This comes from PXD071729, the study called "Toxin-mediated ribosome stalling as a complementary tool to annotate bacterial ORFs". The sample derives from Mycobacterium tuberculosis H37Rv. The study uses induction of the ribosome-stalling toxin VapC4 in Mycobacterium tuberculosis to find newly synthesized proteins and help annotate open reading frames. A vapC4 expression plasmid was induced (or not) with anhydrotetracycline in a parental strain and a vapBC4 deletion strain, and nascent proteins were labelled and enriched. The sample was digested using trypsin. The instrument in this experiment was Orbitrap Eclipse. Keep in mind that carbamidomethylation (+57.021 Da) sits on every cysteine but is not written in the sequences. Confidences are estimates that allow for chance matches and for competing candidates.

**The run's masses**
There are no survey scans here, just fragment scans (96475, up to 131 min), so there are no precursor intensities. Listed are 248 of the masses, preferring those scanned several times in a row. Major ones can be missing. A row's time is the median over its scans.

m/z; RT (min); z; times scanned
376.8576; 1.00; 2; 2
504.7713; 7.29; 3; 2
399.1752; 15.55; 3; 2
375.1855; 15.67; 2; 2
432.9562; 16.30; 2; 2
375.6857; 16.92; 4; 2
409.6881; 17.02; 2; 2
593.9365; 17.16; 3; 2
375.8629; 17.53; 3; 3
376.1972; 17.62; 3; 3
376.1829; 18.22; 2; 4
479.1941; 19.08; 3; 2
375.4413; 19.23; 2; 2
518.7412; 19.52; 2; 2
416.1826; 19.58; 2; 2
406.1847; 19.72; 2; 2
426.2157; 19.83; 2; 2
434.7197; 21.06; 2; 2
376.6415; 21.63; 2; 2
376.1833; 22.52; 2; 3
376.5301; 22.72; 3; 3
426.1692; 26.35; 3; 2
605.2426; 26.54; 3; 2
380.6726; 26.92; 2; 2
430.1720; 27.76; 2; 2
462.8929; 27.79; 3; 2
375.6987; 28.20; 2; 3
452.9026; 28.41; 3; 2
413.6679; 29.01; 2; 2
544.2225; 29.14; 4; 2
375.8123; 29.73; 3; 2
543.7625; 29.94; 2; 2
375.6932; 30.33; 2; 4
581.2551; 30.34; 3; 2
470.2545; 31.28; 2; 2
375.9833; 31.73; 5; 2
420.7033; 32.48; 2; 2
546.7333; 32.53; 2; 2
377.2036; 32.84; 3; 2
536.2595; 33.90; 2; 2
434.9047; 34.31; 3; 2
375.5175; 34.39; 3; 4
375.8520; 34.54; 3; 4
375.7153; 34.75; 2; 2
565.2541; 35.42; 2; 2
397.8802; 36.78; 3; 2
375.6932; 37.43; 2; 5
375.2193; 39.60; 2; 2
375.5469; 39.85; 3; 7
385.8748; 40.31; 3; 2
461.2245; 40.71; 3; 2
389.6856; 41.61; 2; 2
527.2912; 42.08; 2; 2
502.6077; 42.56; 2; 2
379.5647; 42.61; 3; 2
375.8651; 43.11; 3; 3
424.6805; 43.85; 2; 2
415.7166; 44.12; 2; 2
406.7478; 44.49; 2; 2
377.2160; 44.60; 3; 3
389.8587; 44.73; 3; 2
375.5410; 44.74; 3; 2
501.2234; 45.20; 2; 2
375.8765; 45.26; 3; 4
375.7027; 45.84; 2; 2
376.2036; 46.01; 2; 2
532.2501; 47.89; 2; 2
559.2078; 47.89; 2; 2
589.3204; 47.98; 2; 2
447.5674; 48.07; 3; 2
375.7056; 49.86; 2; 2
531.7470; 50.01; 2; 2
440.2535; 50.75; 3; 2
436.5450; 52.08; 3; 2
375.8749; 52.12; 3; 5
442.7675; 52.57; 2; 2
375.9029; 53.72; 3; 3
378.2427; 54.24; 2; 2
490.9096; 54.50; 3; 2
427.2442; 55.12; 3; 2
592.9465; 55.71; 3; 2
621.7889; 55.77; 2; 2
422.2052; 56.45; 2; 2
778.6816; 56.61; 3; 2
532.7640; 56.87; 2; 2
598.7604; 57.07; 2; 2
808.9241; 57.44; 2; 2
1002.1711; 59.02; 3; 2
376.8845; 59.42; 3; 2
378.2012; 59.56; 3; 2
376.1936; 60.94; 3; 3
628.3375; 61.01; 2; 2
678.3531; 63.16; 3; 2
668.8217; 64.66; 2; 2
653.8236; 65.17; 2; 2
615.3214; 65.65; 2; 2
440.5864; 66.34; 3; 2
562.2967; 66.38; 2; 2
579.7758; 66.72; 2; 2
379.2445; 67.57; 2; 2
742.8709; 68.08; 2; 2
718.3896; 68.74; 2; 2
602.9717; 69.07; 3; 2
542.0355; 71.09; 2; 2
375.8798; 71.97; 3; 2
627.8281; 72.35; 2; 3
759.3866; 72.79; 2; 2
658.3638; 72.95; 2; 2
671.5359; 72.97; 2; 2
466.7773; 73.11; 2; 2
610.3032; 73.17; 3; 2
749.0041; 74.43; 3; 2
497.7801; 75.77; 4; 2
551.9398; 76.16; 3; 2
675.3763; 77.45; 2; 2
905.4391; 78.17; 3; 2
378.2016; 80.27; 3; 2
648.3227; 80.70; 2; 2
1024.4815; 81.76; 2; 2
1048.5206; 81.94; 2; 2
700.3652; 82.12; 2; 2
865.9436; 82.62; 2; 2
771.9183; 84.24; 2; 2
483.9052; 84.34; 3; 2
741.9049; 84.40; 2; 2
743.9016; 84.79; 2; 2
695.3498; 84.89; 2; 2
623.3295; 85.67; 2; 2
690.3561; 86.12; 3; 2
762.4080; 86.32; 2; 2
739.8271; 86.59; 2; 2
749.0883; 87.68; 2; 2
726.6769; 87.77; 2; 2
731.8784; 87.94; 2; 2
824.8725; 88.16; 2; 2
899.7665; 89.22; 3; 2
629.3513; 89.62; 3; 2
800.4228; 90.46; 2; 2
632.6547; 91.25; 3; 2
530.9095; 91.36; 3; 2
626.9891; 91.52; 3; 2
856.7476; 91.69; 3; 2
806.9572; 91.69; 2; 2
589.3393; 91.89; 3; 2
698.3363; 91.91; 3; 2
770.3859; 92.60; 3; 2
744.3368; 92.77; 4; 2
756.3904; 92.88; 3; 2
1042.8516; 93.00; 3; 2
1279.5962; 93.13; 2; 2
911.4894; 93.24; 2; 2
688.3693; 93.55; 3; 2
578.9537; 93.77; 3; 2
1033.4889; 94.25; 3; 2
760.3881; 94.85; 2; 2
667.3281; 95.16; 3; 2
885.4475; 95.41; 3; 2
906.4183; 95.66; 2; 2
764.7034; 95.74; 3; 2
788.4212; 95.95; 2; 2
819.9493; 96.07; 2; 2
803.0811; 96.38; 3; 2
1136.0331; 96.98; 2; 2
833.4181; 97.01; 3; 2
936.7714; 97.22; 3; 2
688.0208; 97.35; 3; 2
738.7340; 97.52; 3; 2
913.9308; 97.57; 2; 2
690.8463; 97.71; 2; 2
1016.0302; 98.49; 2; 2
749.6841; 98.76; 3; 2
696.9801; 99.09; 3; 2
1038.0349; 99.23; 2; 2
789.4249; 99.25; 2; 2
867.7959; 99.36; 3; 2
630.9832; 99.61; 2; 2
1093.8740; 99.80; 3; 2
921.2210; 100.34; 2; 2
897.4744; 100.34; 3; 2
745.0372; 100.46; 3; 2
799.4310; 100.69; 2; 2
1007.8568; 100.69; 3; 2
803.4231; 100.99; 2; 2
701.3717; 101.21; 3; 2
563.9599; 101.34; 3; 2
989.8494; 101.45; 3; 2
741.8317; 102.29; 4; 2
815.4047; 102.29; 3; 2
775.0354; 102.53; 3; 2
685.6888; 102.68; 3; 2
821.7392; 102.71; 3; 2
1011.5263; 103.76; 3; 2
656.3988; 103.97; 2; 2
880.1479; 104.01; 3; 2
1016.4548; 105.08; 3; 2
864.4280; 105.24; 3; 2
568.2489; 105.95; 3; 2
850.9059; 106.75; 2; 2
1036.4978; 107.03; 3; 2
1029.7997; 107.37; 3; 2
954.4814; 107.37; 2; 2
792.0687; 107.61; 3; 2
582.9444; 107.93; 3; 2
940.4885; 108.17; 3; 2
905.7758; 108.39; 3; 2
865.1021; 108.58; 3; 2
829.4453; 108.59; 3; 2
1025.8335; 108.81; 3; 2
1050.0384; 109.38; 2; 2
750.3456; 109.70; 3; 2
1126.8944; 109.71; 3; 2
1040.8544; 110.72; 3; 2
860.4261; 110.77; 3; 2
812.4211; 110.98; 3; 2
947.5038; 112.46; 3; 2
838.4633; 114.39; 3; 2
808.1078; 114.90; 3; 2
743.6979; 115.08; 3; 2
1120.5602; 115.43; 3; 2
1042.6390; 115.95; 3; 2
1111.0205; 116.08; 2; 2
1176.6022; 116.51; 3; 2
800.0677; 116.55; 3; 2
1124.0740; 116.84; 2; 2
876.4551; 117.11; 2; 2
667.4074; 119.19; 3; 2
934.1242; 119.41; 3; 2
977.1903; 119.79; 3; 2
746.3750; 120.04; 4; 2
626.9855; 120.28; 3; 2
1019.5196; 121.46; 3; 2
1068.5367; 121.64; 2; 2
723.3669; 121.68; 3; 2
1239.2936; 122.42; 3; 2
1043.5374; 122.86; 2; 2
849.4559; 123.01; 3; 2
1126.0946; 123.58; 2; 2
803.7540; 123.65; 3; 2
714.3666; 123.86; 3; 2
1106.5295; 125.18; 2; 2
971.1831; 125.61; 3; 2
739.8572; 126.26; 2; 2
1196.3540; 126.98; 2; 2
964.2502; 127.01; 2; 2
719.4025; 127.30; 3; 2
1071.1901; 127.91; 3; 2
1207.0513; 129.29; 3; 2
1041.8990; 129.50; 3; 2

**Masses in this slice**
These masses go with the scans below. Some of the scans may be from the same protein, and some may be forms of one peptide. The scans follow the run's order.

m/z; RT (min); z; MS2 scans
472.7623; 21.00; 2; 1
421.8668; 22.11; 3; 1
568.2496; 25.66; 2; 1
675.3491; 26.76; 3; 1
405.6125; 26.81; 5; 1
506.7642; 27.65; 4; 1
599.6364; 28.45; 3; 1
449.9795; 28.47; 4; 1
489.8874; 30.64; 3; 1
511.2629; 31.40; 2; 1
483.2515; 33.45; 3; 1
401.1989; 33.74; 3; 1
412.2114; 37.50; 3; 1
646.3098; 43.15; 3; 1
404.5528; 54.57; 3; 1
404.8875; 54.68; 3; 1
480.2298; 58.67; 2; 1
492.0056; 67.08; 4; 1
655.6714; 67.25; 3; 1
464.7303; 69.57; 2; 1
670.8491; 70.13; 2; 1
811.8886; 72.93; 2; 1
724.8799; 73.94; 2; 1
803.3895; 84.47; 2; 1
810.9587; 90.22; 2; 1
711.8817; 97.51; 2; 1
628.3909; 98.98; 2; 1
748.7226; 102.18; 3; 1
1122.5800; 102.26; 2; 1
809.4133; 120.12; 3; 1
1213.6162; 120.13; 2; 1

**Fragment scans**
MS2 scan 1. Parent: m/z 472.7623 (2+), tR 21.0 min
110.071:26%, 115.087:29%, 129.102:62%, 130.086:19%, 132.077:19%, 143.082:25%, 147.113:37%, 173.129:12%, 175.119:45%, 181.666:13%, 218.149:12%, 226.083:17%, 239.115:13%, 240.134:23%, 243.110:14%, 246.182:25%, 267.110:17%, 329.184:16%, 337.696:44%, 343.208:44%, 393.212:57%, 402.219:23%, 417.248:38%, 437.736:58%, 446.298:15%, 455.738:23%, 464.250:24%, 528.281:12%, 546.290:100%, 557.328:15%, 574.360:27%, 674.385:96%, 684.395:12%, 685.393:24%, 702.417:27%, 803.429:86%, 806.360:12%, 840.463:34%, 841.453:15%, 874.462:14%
Ion assignments: y1-H2O = 129.102, y1-NH3 = 130.086, y1 = 147.113, b2-NH3 = 226.083, b2 = 243.110, y2 = 246.182, int. QTV = 329.184, y4 = 446.298, p-NH3++ = 464.250, y5-NH3 = 557.328, y5 = 574.360, y6-NH3 = 685.393, y6 = 702.417
What it could be: {"NQQQTVVK": "near certain"}

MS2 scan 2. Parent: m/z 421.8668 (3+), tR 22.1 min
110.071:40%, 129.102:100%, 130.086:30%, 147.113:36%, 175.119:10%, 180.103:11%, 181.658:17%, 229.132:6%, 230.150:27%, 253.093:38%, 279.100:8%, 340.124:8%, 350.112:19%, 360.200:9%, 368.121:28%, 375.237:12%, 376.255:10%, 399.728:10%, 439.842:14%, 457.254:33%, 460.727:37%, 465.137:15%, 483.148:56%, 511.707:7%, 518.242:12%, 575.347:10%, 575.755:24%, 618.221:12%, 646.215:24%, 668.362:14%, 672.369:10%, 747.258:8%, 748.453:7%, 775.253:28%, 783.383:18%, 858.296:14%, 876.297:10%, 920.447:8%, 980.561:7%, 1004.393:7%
Ion assignments: immonium H = 110.071, y1-H2O = 129.102, y1-NH3 = 130.086, y1 = 147.113, int. DDH = 368.121, y3 = 376.255, y7++ = 460.727, int. DDHD = 483.148, y8++ = 518.242, y9++ = 575.755, y5 = 668.362, y6 = 783.383, y7 = 920.447
What it could be: {"IDDHDYETKK": "near certain"}

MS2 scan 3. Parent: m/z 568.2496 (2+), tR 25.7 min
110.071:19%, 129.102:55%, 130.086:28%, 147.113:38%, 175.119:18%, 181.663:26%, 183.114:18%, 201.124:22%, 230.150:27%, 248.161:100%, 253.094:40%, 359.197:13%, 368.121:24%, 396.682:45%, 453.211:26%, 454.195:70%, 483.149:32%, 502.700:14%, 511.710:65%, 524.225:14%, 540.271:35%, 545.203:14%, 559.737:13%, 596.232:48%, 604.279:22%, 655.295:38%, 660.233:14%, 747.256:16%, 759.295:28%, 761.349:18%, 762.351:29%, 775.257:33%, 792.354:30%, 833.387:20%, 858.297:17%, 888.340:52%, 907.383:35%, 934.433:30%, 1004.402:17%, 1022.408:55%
Against scan 2, this peptide measures about 128.09 Da lighter. The peaks in common include scan 2's y1. Moved by the same mass, divided by the ion's charge: scan 2's y3 to 248.161 (y2 here), y5 to 540.271 (y4 here), y6 to 655.295 (y5 here), y7 to 792.354 (y6 here), y7++ to 396.682 (y6++ here).
Ion assignments: immonium H = 110.071, y1-H2O = 129.102, y1-NH3 = 130.086, y1 = 147.113, a2 = 201.124, y2-H2O = 230.150, y2 = 248.161, int. DH = 253.094, y3-H2O = 359.197, int. DDH = 368.121, y6++ = 396.682, y7++ = 454.195, int. DDHD = 483.149, y8-H2O++ = 502.700, y8++ = 511.710, y4 = 540.271, int. HDYE = 545.203, p-NH3++ = 559.737, b5 = 596.232, y5 = 655.295, b6 = 759.295, y6 = 792.354, b7 = 888.340, y7 = 907.383, y8-H2O = 1004.402, y8 = 1022.408
What it could be: {"IDDHDYETK": "near certain"}

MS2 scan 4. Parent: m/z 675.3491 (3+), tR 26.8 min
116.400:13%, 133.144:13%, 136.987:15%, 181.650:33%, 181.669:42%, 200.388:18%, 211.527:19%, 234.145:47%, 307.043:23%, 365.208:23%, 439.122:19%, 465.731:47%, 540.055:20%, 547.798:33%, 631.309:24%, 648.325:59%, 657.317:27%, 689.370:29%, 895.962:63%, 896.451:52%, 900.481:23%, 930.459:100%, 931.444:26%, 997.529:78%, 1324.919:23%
Ion assignments: y2 = 234.145, b3 = 365.208, b10++ = 465.731, y11++ = 547.798, b6-NH3 = 631.309, b6 = 648.325, y7-H2O = 657.317, b19++ = 895.962, y9 = 900.481, b10 = 930.459, y10 = 997.529
What it could be: {"ARHPGEPAGGPPPKPTAGDSK": "very likely"}

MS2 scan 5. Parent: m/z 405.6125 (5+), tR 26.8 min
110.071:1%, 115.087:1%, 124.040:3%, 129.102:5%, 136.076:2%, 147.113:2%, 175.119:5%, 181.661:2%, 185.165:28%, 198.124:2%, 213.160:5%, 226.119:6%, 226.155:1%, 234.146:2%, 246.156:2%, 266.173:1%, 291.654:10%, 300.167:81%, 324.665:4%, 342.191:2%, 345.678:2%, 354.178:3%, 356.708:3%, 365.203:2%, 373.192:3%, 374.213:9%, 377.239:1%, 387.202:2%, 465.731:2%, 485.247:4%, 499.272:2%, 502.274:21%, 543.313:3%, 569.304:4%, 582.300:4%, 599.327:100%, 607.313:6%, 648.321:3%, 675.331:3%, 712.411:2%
Same neutral mass as scan 4, in a different charge state and at about the same time. The peaks in common include that scan's b3, b6, b10++ and y2.
Ion assignments: immonium H = 110.071, y1-H2O = 129.102, y1 = 147.113, y2 = 234.146, b6++ = 324.665, b3 = 365.203, b7++ = 373.192, b10++ = 465.731, y10++ = 499.272, b6 = 648.321, y7 = 675.331
What it could be: {"ARHPGEPAGGPPPKPTAGDSK": "very likely"}
Apparently also in the isolation window: VLPQQAR (2+, m/z 406.24): y1 = 175.119, b2 = 213.160, y2 = 246.156, y3 = 374.213, y4 = 502.274, y5 = 599.327, y6 = 712.411

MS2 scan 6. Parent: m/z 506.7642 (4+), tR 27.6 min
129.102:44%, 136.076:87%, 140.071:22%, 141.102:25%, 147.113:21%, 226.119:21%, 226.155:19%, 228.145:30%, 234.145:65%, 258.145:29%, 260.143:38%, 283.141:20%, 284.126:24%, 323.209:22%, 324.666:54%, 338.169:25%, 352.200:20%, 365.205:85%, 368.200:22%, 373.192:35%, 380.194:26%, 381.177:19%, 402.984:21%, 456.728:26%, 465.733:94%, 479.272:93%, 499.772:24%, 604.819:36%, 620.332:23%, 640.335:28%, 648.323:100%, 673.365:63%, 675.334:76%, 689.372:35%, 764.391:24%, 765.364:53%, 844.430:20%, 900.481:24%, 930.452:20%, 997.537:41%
The same neutral mass as scan 5, at another charge. The peaks in common include that scan's b3, b6, b6++, b7++, b10++, y1, y2 and y7.
Ion assignments: y1-H2O = 129.102, y1 = 147.113, int. PAG = 226.119, int. PK = 226.155, b2 = 228.145, y2 = 234.145, b5++ = 260.143, int. PAGG = 283.141, int. PGE = 284.126, int. PPK = 323.209, b6++ = 324.666, y7++ = 338.169, b3 = 365.205, b7++ = 373.192, int. PAGGP = 380.194, int. PGEP = 381.177, b10-H2O++ = 456.728, b10++ = 465.733, y13++ = 604.819, a6 = 620.332, y14++ = 640.335, b6 = 648.323, y7 = 675.334, y9 = 900.481, b10 = 930.452, y10 = 997.537
What it could be: {"ARHPGEPAGGPPPKPTAGDSK": "near certain"}

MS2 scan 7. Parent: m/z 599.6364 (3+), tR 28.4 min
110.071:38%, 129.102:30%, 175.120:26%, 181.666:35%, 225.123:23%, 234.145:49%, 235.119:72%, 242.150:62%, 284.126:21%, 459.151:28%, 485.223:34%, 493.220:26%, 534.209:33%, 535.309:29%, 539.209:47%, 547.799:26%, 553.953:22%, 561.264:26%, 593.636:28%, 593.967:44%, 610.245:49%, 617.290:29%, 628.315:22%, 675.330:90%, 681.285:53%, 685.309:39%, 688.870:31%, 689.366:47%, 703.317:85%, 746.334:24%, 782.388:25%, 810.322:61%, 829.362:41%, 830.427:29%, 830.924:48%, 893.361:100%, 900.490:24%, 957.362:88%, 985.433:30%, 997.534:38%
Compared with scan 4, the neutral mass is about 227.14 Da lighter. Recurring here: that scan's y2, y9, y10 and y11++. Moved by the same mass, divided by the ion's charge: scan 4's b10 to 703.317 (b8 here), b19++ to 782.388 (b17++ here).
Ion assignments: immonium H = 110.071, y1-H2O = 129.102, y2 = 234.145, b2 = 235.119, int. PGE = 284.126, y11++ = 547.799, y18+++ = 553.953, p-H2O+++ = 593.636, p-NH3+++ = 593.967, y7 = 675.330, b8-H2O = 685.309, y15++ = 688.870, y15++ iso1 = 689.366, b8 = 703.317, b17++ = 782.388, y18++ = 830.427, y18++ iso1 = 830.924, y9 = 900.490, y10 = 997.534
What it could be: {"HPGEPAGGPPPKPTAGDSK": "very likely"}
Apparently also in the isolation window: IQM[+15.9949]EAAGM[+15.9949]CR (2+, m/z 599.76): y1 = 175.120, b2 = 242.150, y4 = 539.209, y5 = 610.245, y6 = 681.285, y7 = 810.322, y8 = 957.362

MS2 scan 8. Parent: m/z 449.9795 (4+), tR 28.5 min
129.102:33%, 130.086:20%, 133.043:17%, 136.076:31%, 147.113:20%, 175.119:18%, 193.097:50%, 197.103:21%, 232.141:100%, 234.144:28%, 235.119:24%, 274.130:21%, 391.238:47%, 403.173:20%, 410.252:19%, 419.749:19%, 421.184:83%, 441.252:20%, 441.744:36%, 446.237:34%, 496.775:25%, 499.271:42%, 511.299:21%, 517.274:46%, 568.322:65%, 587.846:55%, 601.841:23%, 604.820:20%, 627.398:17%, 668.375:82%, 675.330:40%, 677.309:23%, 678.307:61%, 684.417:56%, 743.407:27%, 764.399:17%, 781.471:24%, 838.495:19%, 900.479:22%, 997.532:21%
Same neutral mass as scan 7, at another charge and at about the same time. Shared peaks include that scan's b2, y2, y7, y9 and y10.
Ion assignments: y1-H2O = 129.102, y1-NH3 = 130.086, y1 = 147.113, y2 = 234.144, b2 = 235.119, b3-H2O = 274.130, b4-H2O = 403.173, b4 = 421.184, y10++ = 499.271, y13++ = 604.820, y7 = 675.330, y9 = 900.479, y10 = 997.532
What it could be: {"HPGEPAGGPPPKPTAGDSK": "very likely"}
Apparently also in the isolation window: GRPVTGPGNRPLK (3+, m/z 450.27): b4 = 410.252, b5 = 511.299, b6 = 568.322, y5 = 627.398, y6 = 684.417, y7 = 781.471, y8 = 838.495

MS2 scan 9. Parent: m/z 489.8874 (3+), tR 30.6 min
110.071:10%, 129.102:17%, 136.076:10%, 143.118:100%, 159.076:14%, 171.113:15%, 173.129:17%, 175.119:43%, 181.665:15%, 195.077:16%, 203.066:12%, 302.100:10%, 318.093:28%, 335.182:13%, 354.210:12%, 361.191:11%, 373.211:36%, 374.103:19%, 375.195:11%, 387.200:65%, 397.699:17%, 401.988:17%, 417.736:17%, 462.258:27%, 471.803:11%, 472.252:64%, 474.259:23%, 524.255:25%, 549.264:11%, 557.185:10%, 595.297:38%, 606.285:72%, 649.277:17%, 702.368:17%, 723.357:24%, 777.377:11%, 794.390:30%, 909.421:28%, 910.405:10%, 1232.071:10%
Ion assignments: immonium H = 110.071, a2 = 143.118, b2 = 171.113, y1 = 175.119, int. SD = 203.066, int. DDA = 302.100, int. SDD = 318.093, y3 = 387.200, y7++ = 397.699, y4 = 524.255, y5 = 595.297, y12++ = 649.277, y6 = 723.357, y7 = 794.390, y8 = 909.421
What it could be: {"GISDDADAQAHPDR": "near certain"}

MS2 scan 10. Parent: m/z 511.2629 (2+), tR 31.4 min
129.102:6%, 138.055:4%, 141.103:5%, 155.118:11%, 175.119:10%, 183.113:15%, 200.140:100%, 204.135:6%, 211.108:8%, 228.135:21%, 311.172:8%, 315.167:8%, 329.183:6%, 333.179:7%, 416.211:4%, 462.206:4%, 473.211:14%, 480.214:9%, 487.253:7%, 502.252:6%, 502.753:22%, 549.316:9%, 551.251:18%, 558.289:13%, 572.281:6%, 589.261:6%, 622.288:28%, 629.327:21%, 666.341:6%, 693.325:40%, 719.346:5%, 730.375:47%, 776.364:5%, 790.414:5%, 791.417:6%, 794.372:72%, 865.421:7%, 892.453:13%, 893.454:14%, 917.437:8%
Ion assignments: y1 = 175.119, b4 = 473.211, p-NH3++ = 502.753, y4 = 549.316, b5 = 572.281, b6 = 719.346, y7 = 865.421
What it could be: {"RNSDVFQR": "very likely"}

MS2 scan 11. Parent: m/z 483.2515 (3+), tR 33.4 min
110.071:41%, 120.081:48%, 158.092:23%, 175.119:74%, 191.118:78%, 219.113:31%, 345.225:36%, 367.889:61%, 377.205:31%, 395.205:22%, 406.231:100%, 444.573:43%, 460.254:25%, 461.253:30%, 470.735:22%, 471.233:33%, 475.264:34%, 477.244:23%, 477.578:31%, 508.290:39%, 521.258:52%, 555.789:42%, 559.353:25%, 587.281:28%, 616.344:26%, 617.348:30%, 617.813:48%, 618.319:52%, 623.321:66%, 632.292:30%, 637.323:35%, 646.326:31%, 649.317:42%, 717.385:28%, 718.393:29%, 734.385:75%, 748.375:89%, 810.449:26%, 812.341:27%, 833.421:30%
Ion assignments: y1-NH3 = 158.092, y1 = 175.119, y3 = 395.205, b8++ = 470.735, b4 = 471.233, p-H2O+++ = 477.244, p-NH3+++ = 477.578, y4 = 508.290, b10++ = 555.789, y10++ = 617.813, y10++ iso1 = 618.319, y6 = 734.385
What it could be: {"GREQSRPELGYR": "near certain"}

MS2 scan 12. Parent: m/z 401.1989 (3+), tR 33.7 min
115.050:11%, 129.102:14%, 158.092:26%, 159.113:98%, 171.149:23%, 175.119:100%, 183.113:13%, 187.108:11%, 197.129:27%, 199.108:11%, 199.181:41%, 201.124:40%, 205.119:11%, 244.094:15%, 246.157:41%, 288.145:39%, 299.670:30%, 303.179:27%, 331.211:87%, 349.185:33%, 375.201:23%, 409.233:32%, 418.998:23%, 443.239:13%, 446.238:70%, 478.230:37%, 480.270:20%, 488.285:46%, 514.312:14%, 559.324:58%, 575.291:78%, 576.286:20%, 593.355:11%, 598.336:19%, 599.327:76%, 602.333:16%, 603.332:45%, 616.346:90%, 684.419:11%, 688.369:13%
Ion assignments: y1-NH3 = 158.092, y1 = 175.119, y3++ = 205.119, y3 = 409.233, y4 = 480.270, y5 = 593.355
What it could be: {"NM[+15.9949]TM[+15.9949]VLAPHR": "very likely"}

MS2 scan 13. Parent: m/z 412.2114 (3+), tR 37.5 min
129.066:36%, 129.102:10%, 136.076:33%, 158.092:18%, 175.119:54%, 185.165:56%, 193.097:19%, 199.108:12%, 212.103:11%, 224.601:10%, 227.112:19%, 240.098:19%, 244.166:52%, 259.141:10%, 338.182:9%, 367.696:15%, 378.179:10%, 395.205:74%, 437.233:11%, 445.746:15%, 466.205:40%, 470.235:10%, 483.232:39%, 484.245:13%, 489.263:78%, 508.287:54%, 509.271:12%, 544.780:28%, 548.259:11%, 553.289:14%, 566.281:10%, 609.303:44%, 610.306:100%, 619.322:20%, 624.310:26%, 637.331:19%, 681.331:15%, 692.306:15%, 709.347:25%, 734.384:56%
Relative to scan 11, this peptide measures about 213.12 Da lighter. The peaks in common include that scan's y1, y3, y4 and y6.
Ion assignments: immonium Y = 136.076, y1-NH3 = 158.092, y1 = 175.119, b2-H2O = 240.098, y2 = 338.182, y6++ = 367.696, y3-NH3 = 378.179, y3 = 395.205, y7-NH3++ = 437.233, y7++ = 445.746, int. SRPE = 470.235, b4-H2O = 483.232, y8++ = 489.263, y4 = 508.287, y9-NH3++ = 544.780, y9++ = 553.289, y5-H2O = 619.322, y5 = 637.331, y6 = 734.384
What it could be: {"EQSRPELGYR": "near certain"}

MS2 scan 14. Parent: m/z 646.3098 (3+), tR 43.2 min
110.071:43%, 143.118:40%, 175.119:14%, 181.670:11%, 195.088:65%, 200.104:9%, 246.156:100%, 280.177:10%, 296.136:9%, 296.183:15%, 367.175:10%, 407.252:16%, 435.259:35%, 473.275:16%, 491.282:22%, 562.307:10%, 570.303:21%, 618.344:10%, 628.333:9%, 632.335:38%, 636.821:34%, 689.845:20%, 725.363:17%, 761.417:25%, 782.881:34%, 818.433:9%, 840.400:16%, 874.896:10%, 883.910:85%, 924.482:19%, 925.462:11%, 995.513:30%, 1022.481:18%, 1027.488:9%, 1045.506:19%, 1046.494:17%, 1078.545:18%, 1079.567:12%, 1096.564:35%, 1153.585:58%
Relative to scan 9, the neutral mass is about 469.27 Da heavier. The peaks in common include that scan's y1. Moved by the same mass, divided by the ion's charge: scan 9's y7++ to 632.335 (y11++ here), y12++ to 883.910 (y16++ here).
Ion assignments: immonium H = 110.071, a2 = 143.118, y1 = 175.119, int. AQ = 200.104, y2 = 246.156, y11++ = 632.335, y12++ = 689.845, y13++ = 725.363, y14++ = 782.881, y15++ = 840.400, y16-H2O++ = 874.896, y16++ = 883.910
What it could be: {"GISDDADAQAHPDRLEAR": "very likely"}

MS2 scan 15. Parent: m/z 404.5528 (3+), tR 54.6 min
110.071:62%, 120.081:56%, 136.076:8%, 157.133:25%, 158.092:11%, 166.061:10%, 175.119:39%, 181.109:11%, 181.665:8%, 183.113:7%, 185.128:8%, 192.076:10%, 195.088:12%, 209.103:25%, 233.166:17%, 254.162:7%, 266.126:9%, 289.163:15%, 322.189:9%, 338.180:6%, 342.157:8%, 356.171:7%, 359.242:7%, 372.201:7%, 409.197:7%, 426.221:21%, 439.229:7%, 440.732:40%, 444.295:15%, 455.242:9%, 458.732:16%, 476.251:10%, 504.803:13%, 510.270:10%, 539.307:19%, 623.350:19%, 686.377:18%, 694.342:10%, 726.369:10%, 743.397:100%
Ion assignments: immonium H = 110.071, immonium F = 120.081, y1-NH3 = 158.092, y1 = 175.119, int. AH-CO = 181.109, int. HG = 195.088, int. AH = 209.103, a2 = 233.166, int. AHG = 266.126, y2 = 289.163, int. HGF = 342.157, int. FAH = 356.171, y6++ = 372.201, y3-NH3 = 409.197, y3 = 426.221, y7++ = 440.732, int. HGFL = 455.242, y8++ = 476.251, b9-H2O++ = 510.270, y4 = 539.307, y5 = 686.377, y6-NH3 = 726.369, y6 = 743.397
What it could be: {"IFAHGFLHNR": "near certain"}

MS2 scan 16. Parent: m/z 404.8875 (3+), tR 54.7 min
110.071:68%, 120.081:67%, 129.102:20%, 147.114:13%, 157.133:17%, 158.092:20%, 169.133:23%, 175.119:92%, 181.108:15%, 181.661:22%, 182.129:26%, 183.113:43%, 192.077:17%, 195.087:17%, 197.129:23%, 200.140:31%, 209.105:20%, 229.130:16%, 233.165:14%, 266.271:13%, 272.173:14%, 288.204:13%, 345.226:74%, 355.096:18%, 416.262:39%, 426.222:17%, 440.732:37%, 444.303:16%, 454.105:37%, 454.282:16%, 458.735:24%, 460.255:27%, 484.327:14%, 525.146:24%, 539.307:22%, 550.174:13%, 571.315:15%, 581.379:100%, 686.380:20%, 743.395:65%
Ion assignments: immonium H = 110.071, immonium F = 120.081, y1-NH3 = 158.092, y1 = 175.119, a2 = 233.165, y3 = 426.222, y7++ = 440.732, y4 = 539.307, y5 = 686.380, y6 = 743.395
What it could be: {"IFAHGFLHNR selected as M+1": "near certain"}

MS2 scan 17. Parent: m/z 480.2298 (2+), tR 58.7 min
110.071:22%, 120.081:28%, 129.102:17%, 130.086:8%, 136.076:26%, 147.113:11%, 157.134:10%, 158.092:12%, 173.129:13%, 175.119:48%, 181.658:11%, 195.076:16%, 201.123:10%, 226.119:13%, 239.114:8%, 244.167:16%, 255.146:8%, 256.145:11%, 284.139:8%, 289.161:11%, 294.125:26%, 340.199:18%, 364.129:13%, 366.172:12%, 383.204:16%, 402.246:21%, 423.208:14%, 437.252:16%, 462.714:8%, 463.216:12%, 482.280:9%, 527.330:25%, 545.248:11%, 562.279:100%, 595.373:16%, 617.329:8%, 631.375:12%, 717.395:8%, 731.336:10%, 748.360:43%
Ion assignments: y1-NH3 = 158.092, y1 = 175.119, b2-NH3 = 195.076, int. PW-CO = 256.145, int. PW = 284.139, y2 = 289.161, y5-NH3++ = 366.172, y3 = 402.246, y6++ = 423.208, y4-NH3 = 545.248, y4 = 562.279, y5-NH3 = 731.336, y5 = 748.360
What it could be: {"NPWCLNR": "near certain"}

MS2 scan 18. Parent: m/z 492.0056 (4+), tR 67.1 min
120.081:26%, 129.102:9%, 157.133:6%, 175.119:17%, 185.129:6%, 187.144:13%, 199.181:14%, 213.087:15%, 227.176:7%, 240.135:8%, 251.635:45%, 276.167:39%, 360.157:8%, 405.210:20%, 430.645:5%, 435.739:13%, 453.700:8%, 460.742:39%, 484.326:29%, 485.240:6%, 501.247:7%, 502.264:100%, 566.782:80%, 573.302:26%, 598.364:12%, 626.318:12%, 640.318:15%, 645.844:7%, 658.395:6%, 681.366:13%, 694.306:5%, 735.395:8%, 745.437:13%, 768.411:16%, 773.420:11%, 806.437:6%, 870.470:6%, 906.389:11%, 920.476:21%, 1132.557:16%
Ion assignments: immonium F = 120.081, int. LA-CO = 157.133, y1 = 175.119, int. LA = 185.129, a2 = 199.181, int. PD = 213.087, b2 = 227.176, y4++ = 251.635, y2 = 276.167, int. PDF = 360.157, y3 = 405.210, b8++ = 460.742, y4-NH3 = 485.240, y4 = 502.264, b10++ = 566.782, y5 = 573.302, b11++ = 640.318, b6 = 735.395, b7 = 806.437, b8 = 920.476, b10 = 1132.557
What it could be: {"LLAHYHANPDFIAPETR": "near certain"}

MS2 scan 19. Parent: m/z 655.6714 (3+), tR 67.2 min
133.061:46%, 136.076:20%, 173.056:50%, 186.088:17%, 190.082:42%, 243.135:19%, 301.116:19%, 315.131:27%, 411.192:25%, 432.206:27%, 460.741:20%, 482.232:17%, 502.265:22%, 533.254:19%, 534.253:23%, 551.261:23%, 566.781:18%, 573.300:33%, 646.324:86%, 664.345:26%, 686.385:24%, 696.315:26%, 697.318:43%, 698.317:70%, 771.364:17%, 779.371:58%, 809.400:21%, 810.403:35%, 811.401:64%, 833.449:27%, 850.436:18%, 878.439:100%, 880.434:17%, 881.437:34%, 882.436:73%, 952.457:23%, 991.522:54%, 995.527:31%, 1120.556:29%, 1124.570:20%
The same neutral mass as scan 18, in a different charge state and at about the same time. Recurring here: scan 18's b8++, b10++, y4 and y5.
Ion assignments: immonium Y = 136.076, b8++ = 460.741, y4 = 502.265, b10++ = 566.781, y5 = 573.300, y6 = 686.385, y7 = 833.449
What it could be: {"LLAHYHANPDFIAPETR": "very likely"}
Apparently also in the isolation window: QGELALYTPCR (2+, m/z 654.33): b2 = 186.088, b3 = 315.131, y3 = 432.206, y4 = 533.254, y5 = 696.315, y6 = 809.400, y7 = 880.434

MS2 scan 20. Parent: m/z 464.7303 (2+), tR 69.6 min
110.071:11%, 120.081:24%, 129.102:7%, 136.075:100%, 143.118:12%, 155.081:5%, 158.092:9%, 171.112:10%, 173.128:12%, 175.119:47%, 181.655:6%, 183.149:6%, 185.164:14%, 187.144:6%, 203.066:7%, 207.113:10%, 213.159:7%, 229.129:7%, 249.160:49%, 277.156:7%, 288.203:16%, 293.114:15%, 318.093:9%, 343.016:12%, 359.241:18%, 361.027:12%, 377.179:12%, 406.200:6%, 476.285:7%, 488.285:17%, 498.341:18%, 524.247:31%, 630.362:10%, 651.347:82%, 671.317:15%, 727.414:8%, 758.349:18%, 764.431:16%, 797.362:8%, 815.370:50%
Ion assignments: immonium F = 120.081, a2 = 143.118, y1-NH3 = 158.092, b2 = 171.112, y1 = 175.119, y3 = 377.179, y4 = 524.247, y5 = 671.317, y6 = 758.349, y7-H2O = 797.362, y7 = 815.370
What it could be: {"LGSFFSDR": "near certain"}

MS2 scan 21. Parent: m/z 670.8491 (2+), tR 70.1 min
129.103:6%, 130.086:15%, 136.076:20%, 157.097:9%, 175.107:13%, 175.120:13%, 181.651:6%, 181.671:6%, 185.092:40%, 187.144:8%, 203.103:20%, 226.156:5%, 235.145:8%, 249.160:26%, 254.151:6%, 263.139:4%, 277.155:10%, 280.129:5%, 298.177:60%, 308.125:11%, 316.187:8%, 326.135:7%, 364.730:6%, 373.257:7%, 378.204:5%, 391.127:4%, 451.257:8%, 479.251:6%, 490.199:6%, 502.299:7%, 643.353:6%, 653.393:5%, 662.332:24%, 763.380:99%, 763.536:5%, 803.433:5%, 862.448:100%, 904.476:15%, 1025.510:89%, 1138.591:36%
Ion assignments: immonium Y = 136.076, a2 = 175.107, y1 = 175.120, b2-H2O = 185.092, b2 = 203.103, int. YV-CO = 235.145, int. LY-CO = 249.160, int. YV = 263.139, int. LY = 277.155, b3-H2O = 298.177, b3 = 316.187, y3 = 373.257, int. TLY = 378.204, int. TCE = 391.127, a4 = 451.257, b4 = 479.251, int. VTCE = 490.199, y4 = 502.299, y5 = 662.332, y6 = 763.380, y7 = 862.448, y8 = 1025.510, y9 = 1138.591
What it could be: {"TTLYVTCEVVR": "near certain"}

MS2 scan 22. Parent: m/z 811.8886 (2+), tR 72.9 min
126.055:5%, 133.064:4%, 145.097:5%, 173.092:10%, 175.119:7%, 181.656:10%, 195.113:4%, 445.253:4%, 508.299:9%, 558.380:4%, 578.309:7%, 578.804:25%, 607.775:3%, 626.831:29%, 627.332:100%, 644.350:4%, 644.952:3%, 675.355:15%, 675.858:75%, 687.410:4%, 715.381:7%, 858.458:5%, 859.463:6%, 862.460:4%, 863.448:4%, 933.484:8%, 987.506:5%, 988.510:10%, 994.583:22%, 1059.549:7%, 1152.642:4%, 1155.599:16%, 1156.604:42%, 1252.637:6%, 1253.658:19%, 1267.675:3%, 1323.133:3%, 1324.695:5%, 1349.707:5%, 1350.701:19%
Ion assignments: y1 = 175.119, y4 = 445.253, y7-NH3 = 627.332, y7 = 644.350, y8 = 715.381, y9 = 862.460, y10 = 933.484
What it could be: {"M[+15.9949]DPTDLAFAGAAAQAR selected as M+1": "very likely"}

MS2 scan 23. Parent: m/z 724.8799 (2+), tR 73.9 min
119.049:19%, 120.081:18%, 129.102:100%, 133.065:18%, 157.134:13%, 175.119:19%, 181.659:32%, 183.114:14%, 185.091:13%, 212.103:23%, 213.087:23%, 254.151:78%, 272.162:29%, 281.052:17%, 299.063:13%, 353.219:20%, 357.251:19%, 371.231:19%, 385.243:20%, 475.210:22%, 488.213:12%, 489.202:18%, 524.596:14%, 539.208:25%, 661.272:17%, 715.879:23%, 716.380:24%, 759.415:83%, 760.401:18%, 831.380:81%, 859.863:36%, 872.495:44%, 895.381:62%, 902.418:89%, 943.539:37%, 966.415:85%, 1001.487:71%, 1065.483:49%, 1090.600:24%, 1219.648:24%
Ion assignments: immonium F = 120.081, y1 = 175.119, b2-H2O = 212.103, b2-NH3 = 213.087, b4-H2O = 488.213, b4-NH3 = 489.202, p-H2O++ = 715.879, p-H2O++ iso1 = 716.380, y8 = 759.415, y9 = 872.495, y10 = 943.539, y11 = 1090.600, y12 = 1219.648
What it could be: {"QTEFALGGATGQLR": "very likely"}
Apparently also in the isolation window: LSAIVAGIADGCM[+15.9949]R (2+, m/z 725.36): b3 = 272.162, b4 = 385.243, y4 = 539.208, y8 = 895.381, y9 = 966.415, y10 = 1065.483

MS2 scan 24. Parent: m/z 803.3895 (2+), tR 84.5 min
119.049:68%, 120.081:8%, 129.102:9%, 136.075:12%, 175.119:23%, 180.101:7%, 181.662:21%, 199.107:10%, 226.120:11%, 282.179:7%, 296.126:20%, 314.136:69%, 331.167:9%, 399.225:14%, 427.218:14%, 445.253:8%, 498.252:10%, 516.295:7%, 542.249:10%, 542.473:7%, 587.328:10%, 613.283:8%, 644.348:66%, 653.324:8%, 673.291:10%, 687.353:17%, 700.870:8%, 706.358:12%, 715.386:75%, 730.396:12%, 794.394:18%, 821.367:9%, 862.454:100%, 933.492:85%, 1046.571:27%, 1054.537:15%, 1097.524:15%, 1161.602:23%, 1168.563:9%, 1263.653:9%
Ion assignments: immonium F = 120.081, y1 = 175.119, int. PT = 199.107, int. DPT-H2O = 296.126, int. DPT = 314.136, int. PTDL = 427.218, y4 = 445.253, y5 = 516.295, y6 = 587.328, y7 = 644.348, b6 = 673.291, y8 = 715.386, y9 = 862.454, y10 = 933.492, y11 = 1046.571, y12 = 1161.602
What it could be: {"MDPTDLAFAGAAAQAR": "near certain"}

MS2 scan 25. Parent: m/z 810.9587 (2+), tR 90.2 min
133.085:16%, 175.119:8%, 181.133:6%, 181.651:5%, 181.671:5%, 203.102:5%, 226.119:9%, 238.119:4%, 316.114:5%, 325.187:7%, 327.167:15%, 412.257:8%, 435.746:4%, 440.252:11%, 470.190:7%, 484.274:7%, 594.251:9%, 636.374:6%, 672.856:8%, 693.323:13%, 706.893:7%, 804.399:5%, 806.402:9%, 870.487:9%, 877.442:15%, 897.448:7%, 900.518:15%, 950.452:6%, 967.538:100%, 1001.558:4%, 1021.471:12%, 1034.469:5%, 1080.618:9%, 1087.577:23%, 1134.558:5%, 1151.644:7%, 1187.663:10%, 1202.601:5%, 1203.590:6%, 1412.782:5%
Ion assignments: y1 = 175.119, int. PGTA = 327.167, y8++ = 435.746, int. PGTAL = 440.252, y9++ = 484.274, b7-H2O = 636.374, y8 = 870.487, y9 = 967.538, y10 = 1080.618, y11 = 1151.644
What it could be: {"LTPGTALPPPTGVFPR": "very likely"}

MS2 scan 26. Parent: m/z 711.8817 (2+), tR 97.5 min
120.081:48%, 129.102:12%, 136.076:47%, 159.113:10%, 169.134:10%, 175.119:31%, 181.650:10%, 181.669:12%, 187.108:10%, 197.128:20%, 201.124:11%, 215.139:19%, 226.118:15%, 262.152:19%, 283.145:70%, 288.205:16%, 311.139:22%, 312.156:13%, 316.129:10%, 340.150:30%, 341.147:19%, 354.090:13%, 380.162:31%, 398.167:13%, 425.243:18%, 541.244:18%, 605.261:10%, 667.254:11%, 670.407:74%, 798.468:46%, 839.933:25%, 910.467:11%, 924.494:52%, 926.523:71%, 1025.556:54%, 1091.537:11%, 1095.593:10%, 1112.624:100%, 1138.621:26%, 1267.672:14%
Ion assignments: immonium F = 120.081, immonium Y = 136.076, int. SV-CO = 159.113, y1 = 175.119, int. SV = 187.108, int. QP = 226.118, a2 = 283.145, y2 = 288.205, b2 = 311.139, b3-H2O = 380.162, b3 = 398.167, y5 = 670.407, y6 = 798.468, y7 = 926.523, y9-NH3 = 1095.593, y9 = 1112.624
What it could be: {"YFSVQQPWVLR": "near certain"}

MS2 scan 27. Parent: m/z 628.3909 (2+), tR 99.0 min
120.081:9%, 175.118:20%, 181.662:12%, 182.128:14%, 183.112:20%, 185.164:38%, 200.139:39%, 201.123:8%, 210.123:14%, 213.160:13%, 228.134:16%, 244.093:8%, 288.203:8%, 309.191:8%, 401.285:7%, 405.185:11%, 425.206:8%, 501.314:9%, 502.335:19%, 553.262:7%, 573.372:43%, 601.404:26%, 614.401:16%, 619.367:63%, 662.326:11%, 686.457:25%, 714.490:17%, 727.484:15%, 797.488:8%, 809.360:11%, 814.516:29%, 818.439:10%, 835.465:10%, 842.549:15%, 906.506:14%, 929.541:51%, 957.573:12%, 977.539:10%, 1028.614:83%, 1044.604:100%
Ion assignments: y1 = 175.118, a3 = 200.139, b3-H2O = 210.123, b3 = 228.134, y4 = 501.314, y5 = 614.401, y6 = 727.484
What it could be: {"GAVSTLLLVVQR": "very likely"}
Apparently also in the isolation window: HNDPVVM[+15.9949]VAAYELLAAR (3+, m/z 628.99): b6 = 662.326, b7 = 809.360, y7 = 835.465, y8 = 906.506, y9 = 977.539

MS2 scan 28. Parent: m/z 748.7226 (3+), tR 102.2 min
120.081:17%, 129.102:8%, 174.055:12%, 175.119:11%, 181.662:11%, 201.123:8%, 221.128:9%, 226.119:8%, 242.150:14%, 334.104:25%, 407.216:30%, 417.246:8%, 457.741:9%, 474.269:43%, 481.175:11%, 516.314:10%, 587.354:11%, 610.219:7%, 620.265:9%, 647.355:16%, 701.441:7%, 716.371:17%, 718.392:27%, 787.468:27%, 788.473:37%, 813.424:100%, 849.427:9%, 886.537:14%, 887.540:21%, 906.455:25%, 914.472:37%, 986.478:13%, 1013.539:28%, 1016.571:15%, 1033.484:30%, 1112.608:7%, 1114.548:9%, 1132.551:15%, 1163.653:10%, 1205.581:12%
Ion assignments: immonium F = 120.081, y1 = 175.119, int. SI = 201.123, int. PGA = 226.119, b2 = 242.150, y9++ = 407.216, y10++ = 457.741, y8 = 716.371, y9 = 813.424, y10 = 914.472, y11 = 1013.539, b9 = 1033.484, y12 = 1112.608, b10-H2O = 1114.548, b10 = 1132.551
What it could be: {"IQSIFDDVDVVVTPGAATGPSR": "very likely"}

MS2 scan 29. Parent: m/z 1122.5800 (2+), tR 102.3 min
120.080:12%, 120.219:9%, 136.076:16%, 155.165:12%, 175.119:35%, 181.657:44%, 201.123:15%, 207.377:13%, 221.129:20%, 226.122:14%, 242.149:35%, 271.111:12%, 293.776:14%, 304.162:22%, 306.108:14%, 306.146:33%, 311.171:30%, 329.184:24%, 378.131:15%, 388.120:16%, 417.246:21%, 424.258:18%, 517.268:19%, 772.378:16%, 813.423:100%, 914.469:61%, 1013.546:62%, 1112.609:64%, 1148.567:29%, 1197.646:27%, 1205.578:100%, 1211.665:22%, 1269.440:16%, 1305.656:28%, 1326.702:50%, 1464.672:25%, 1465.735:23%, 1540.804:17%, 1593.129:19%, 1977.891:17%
Same neutral mass as scan 28, in a different charge state and at about the same time. Shared peaks include scan 28's b2, y1, y9, y10, y11 and y12.
Ion assignments: immonium F = 120.080, y1 = 175.119, int. SI = 201.123, b2 = 242.149, b3-H2O = 311.171, b3 = 329.184, int. FDD = 378.131, b4-H2O = 424.258, y5 = 517.268, y9 = 813.423, y10 = 914.469, y11 = 1013.546, y12 = 1112.609, y13 = 1211.665, y14 = 1326.702, y16 = 1540.804
What it could be: {"IQSIFDDVDVVVTPGAATGPSR": "near certain"}

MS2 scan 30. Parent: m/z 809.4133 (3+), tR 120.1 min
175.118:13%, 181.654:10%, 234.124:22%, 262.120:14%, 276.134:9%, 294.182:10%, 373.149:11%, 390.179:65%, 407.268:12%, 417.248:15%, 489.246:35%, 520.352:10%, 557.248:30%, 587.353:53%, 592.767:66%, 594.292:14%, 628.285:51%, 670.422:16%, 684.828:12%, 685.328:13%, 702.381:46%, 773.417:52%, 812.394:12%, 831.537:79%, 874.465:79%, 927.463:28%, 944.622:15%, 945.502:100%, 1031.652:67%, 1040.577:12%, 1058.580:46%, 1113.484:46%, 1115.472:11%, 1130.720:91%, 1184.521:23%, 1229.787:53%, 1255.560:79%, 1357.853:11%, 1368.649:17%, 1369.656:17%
Ion assignments: y1 = 175.118, y5++ = 294.182, y3 = 417.248, y5 = 587.353, b6 = 594.292, y6 = 702.381, y7 = 773.417, b8 = 812.394, y8 = 874.465, y9 = 945.502, y10-H2O = 1040.577, y10 = 1058.580, b11 = 1113.484, b12 = 1184.521, b13 = 1255.560, b14 = 1368.649, b14 iso1 = 1369.656
What it could be: {"VPNPGEFADADAALLATADGLLER": "near certain"}
Apparently also in the isolation window: NFQVVSIPTLILFK (2+, m/z 809.98): b2 = 262.120, b3 = 390.179, y3 = 407.268, b4 = 489.246, y4 = 520.352, y7 = 831.537, y8 = 944.622, y9 = 1031.652, y10 = 1130.720, y11 = 1229.787, y12 = 1357.853

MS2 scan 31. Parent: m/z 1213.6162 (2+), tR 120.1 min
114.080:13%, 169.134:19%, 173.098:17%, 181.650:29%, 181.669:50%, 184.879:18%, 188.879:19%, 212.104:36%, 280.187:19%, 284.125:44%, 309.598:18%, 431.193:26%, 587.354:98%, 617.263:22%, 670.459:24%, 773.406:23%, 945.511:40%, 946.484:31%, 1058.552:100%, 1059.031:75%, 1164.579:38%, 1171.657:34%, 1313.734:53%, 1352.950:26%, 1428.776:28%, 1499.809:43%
Same neutral mass as scan 30, in a different charge state and at about the same time. Shared peaks include that scan's y5, y7 and y9.
Ion assignments: a2 = 169.134, int. PN = 212.104, int. PGE = 284.125, int. PGEF = 431.193, y5 = 587.354, int. PGEFAD = 617.263, y7 = 773.406, y9 = 945.511, y21++ = 1058.552, y11 = 1171.657, y13 = 1313.734, y14 = 1428.776, y15 = 1499.809
What it could be: {"VPNPGEFADADAALLATADGLLER": "very likely"}

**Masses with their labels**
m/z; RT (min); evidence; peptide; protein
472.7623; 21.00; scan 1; NQQQTVVK; infC
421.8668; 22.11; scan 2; IDDHDYETKK; infC
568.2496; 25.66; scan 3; IDDHDYETK; infC
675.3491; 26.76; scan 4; ARHPGEPAGGPPPKPTAGDSK; infC
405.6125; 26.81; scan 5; ARHPGEPAGGPPPKPTAGDSK; infC
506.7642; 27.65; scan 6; ARHPGEPAGGPPPKPTAGDSK; infC
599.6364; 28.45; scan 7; HPGEPAGGPPPKPTAGDSK; infC
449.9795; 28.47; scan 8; HPGEPAGGPPPKPTAGDSK; infC
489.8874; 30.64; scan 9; GISDDADAQAHPDR; amiB2
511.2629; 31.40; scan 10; RNSDVFQR; metG
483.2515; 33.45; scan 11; GREQSRPELGYR; infC
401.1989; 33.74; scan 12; NM[+15.9949]TM[+15.9949]VLAPHR; infC
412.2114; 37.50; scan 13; EQSRPELGYR; infC
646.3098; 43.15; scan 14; GISDDADAQAHPDRLEAR; amiB2
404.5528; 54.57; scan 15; IFAHGFLHNR; metG
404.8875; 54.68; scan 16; IFAHGFLHNR selected as M+1; metG
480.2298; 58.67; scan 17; NPWCLNR; amiB2
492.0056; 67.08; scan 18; LLAHYHANPDFIAPETR; metG
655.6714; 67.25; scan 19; LLAHYHANPDFIAPETR; metG
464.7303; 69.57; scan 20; LGSFFSDR; amiB2
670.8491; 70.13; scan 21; TTLYVTCEVVR; metG
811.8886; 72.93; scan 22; M[+15.9949]DPTDLAFAGAAAQAR selected as M+1; amiB2
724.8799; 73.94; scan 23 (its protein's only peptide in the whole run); QTEFALGGATGQLR; fadE27 (rests on one peptide)
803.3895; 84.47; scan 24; MDPTDLAFAGAAAQAR; amiB2
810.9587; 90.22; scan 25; LTPGTALPPPTGVFPR; metG
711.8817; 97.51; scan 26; YFSVQQPWVLR; metG
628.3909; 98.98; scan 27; GAVSTLLLVVQR; amiB2
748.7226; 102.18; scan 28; IQSIFDDVDVVVTPGAATGPSR; amiB2
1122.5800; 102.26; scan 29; IQSIFDDVDVVVTPGAATGPSR; amiB2
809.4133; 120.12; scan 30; VPNPGEFADADAALLATADGLLER; metG
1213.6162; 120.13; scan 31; VPNPGEFADADAALLATADGLLER; metG

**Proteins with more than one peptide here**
- Scans 1, 2, 3, 4, 5, 6, 7, 8, 11, 12 and 13: 8 peptides of Translation initiation factor IF-3 (infC, P9WKJ9). These scans cover residues 79-86, 94-103, 124-135, 160-169 and 177-197 of its 201 residues.
- Scans 9, 14, 17, 20, 22, 24, 27, 28 and 29: 7 peptides of Putative amidase AmiB2 (amiB2, P9WQ97). These scans cover residues 1-16, 144-150, 312-329, 336-343, 359-380 and 388-399 of its 462 residues.
- Scans 10, 15, 16, 18, 19, 21, 25, 26, 30 and 31: 7 peptides of Methionine--tRNA ligase (metG, P9WFU5). These scans cover residues 72-79, 173-189, 287-296, 374-397, 424-434, 447-457 and 494-509 of its 519 residues.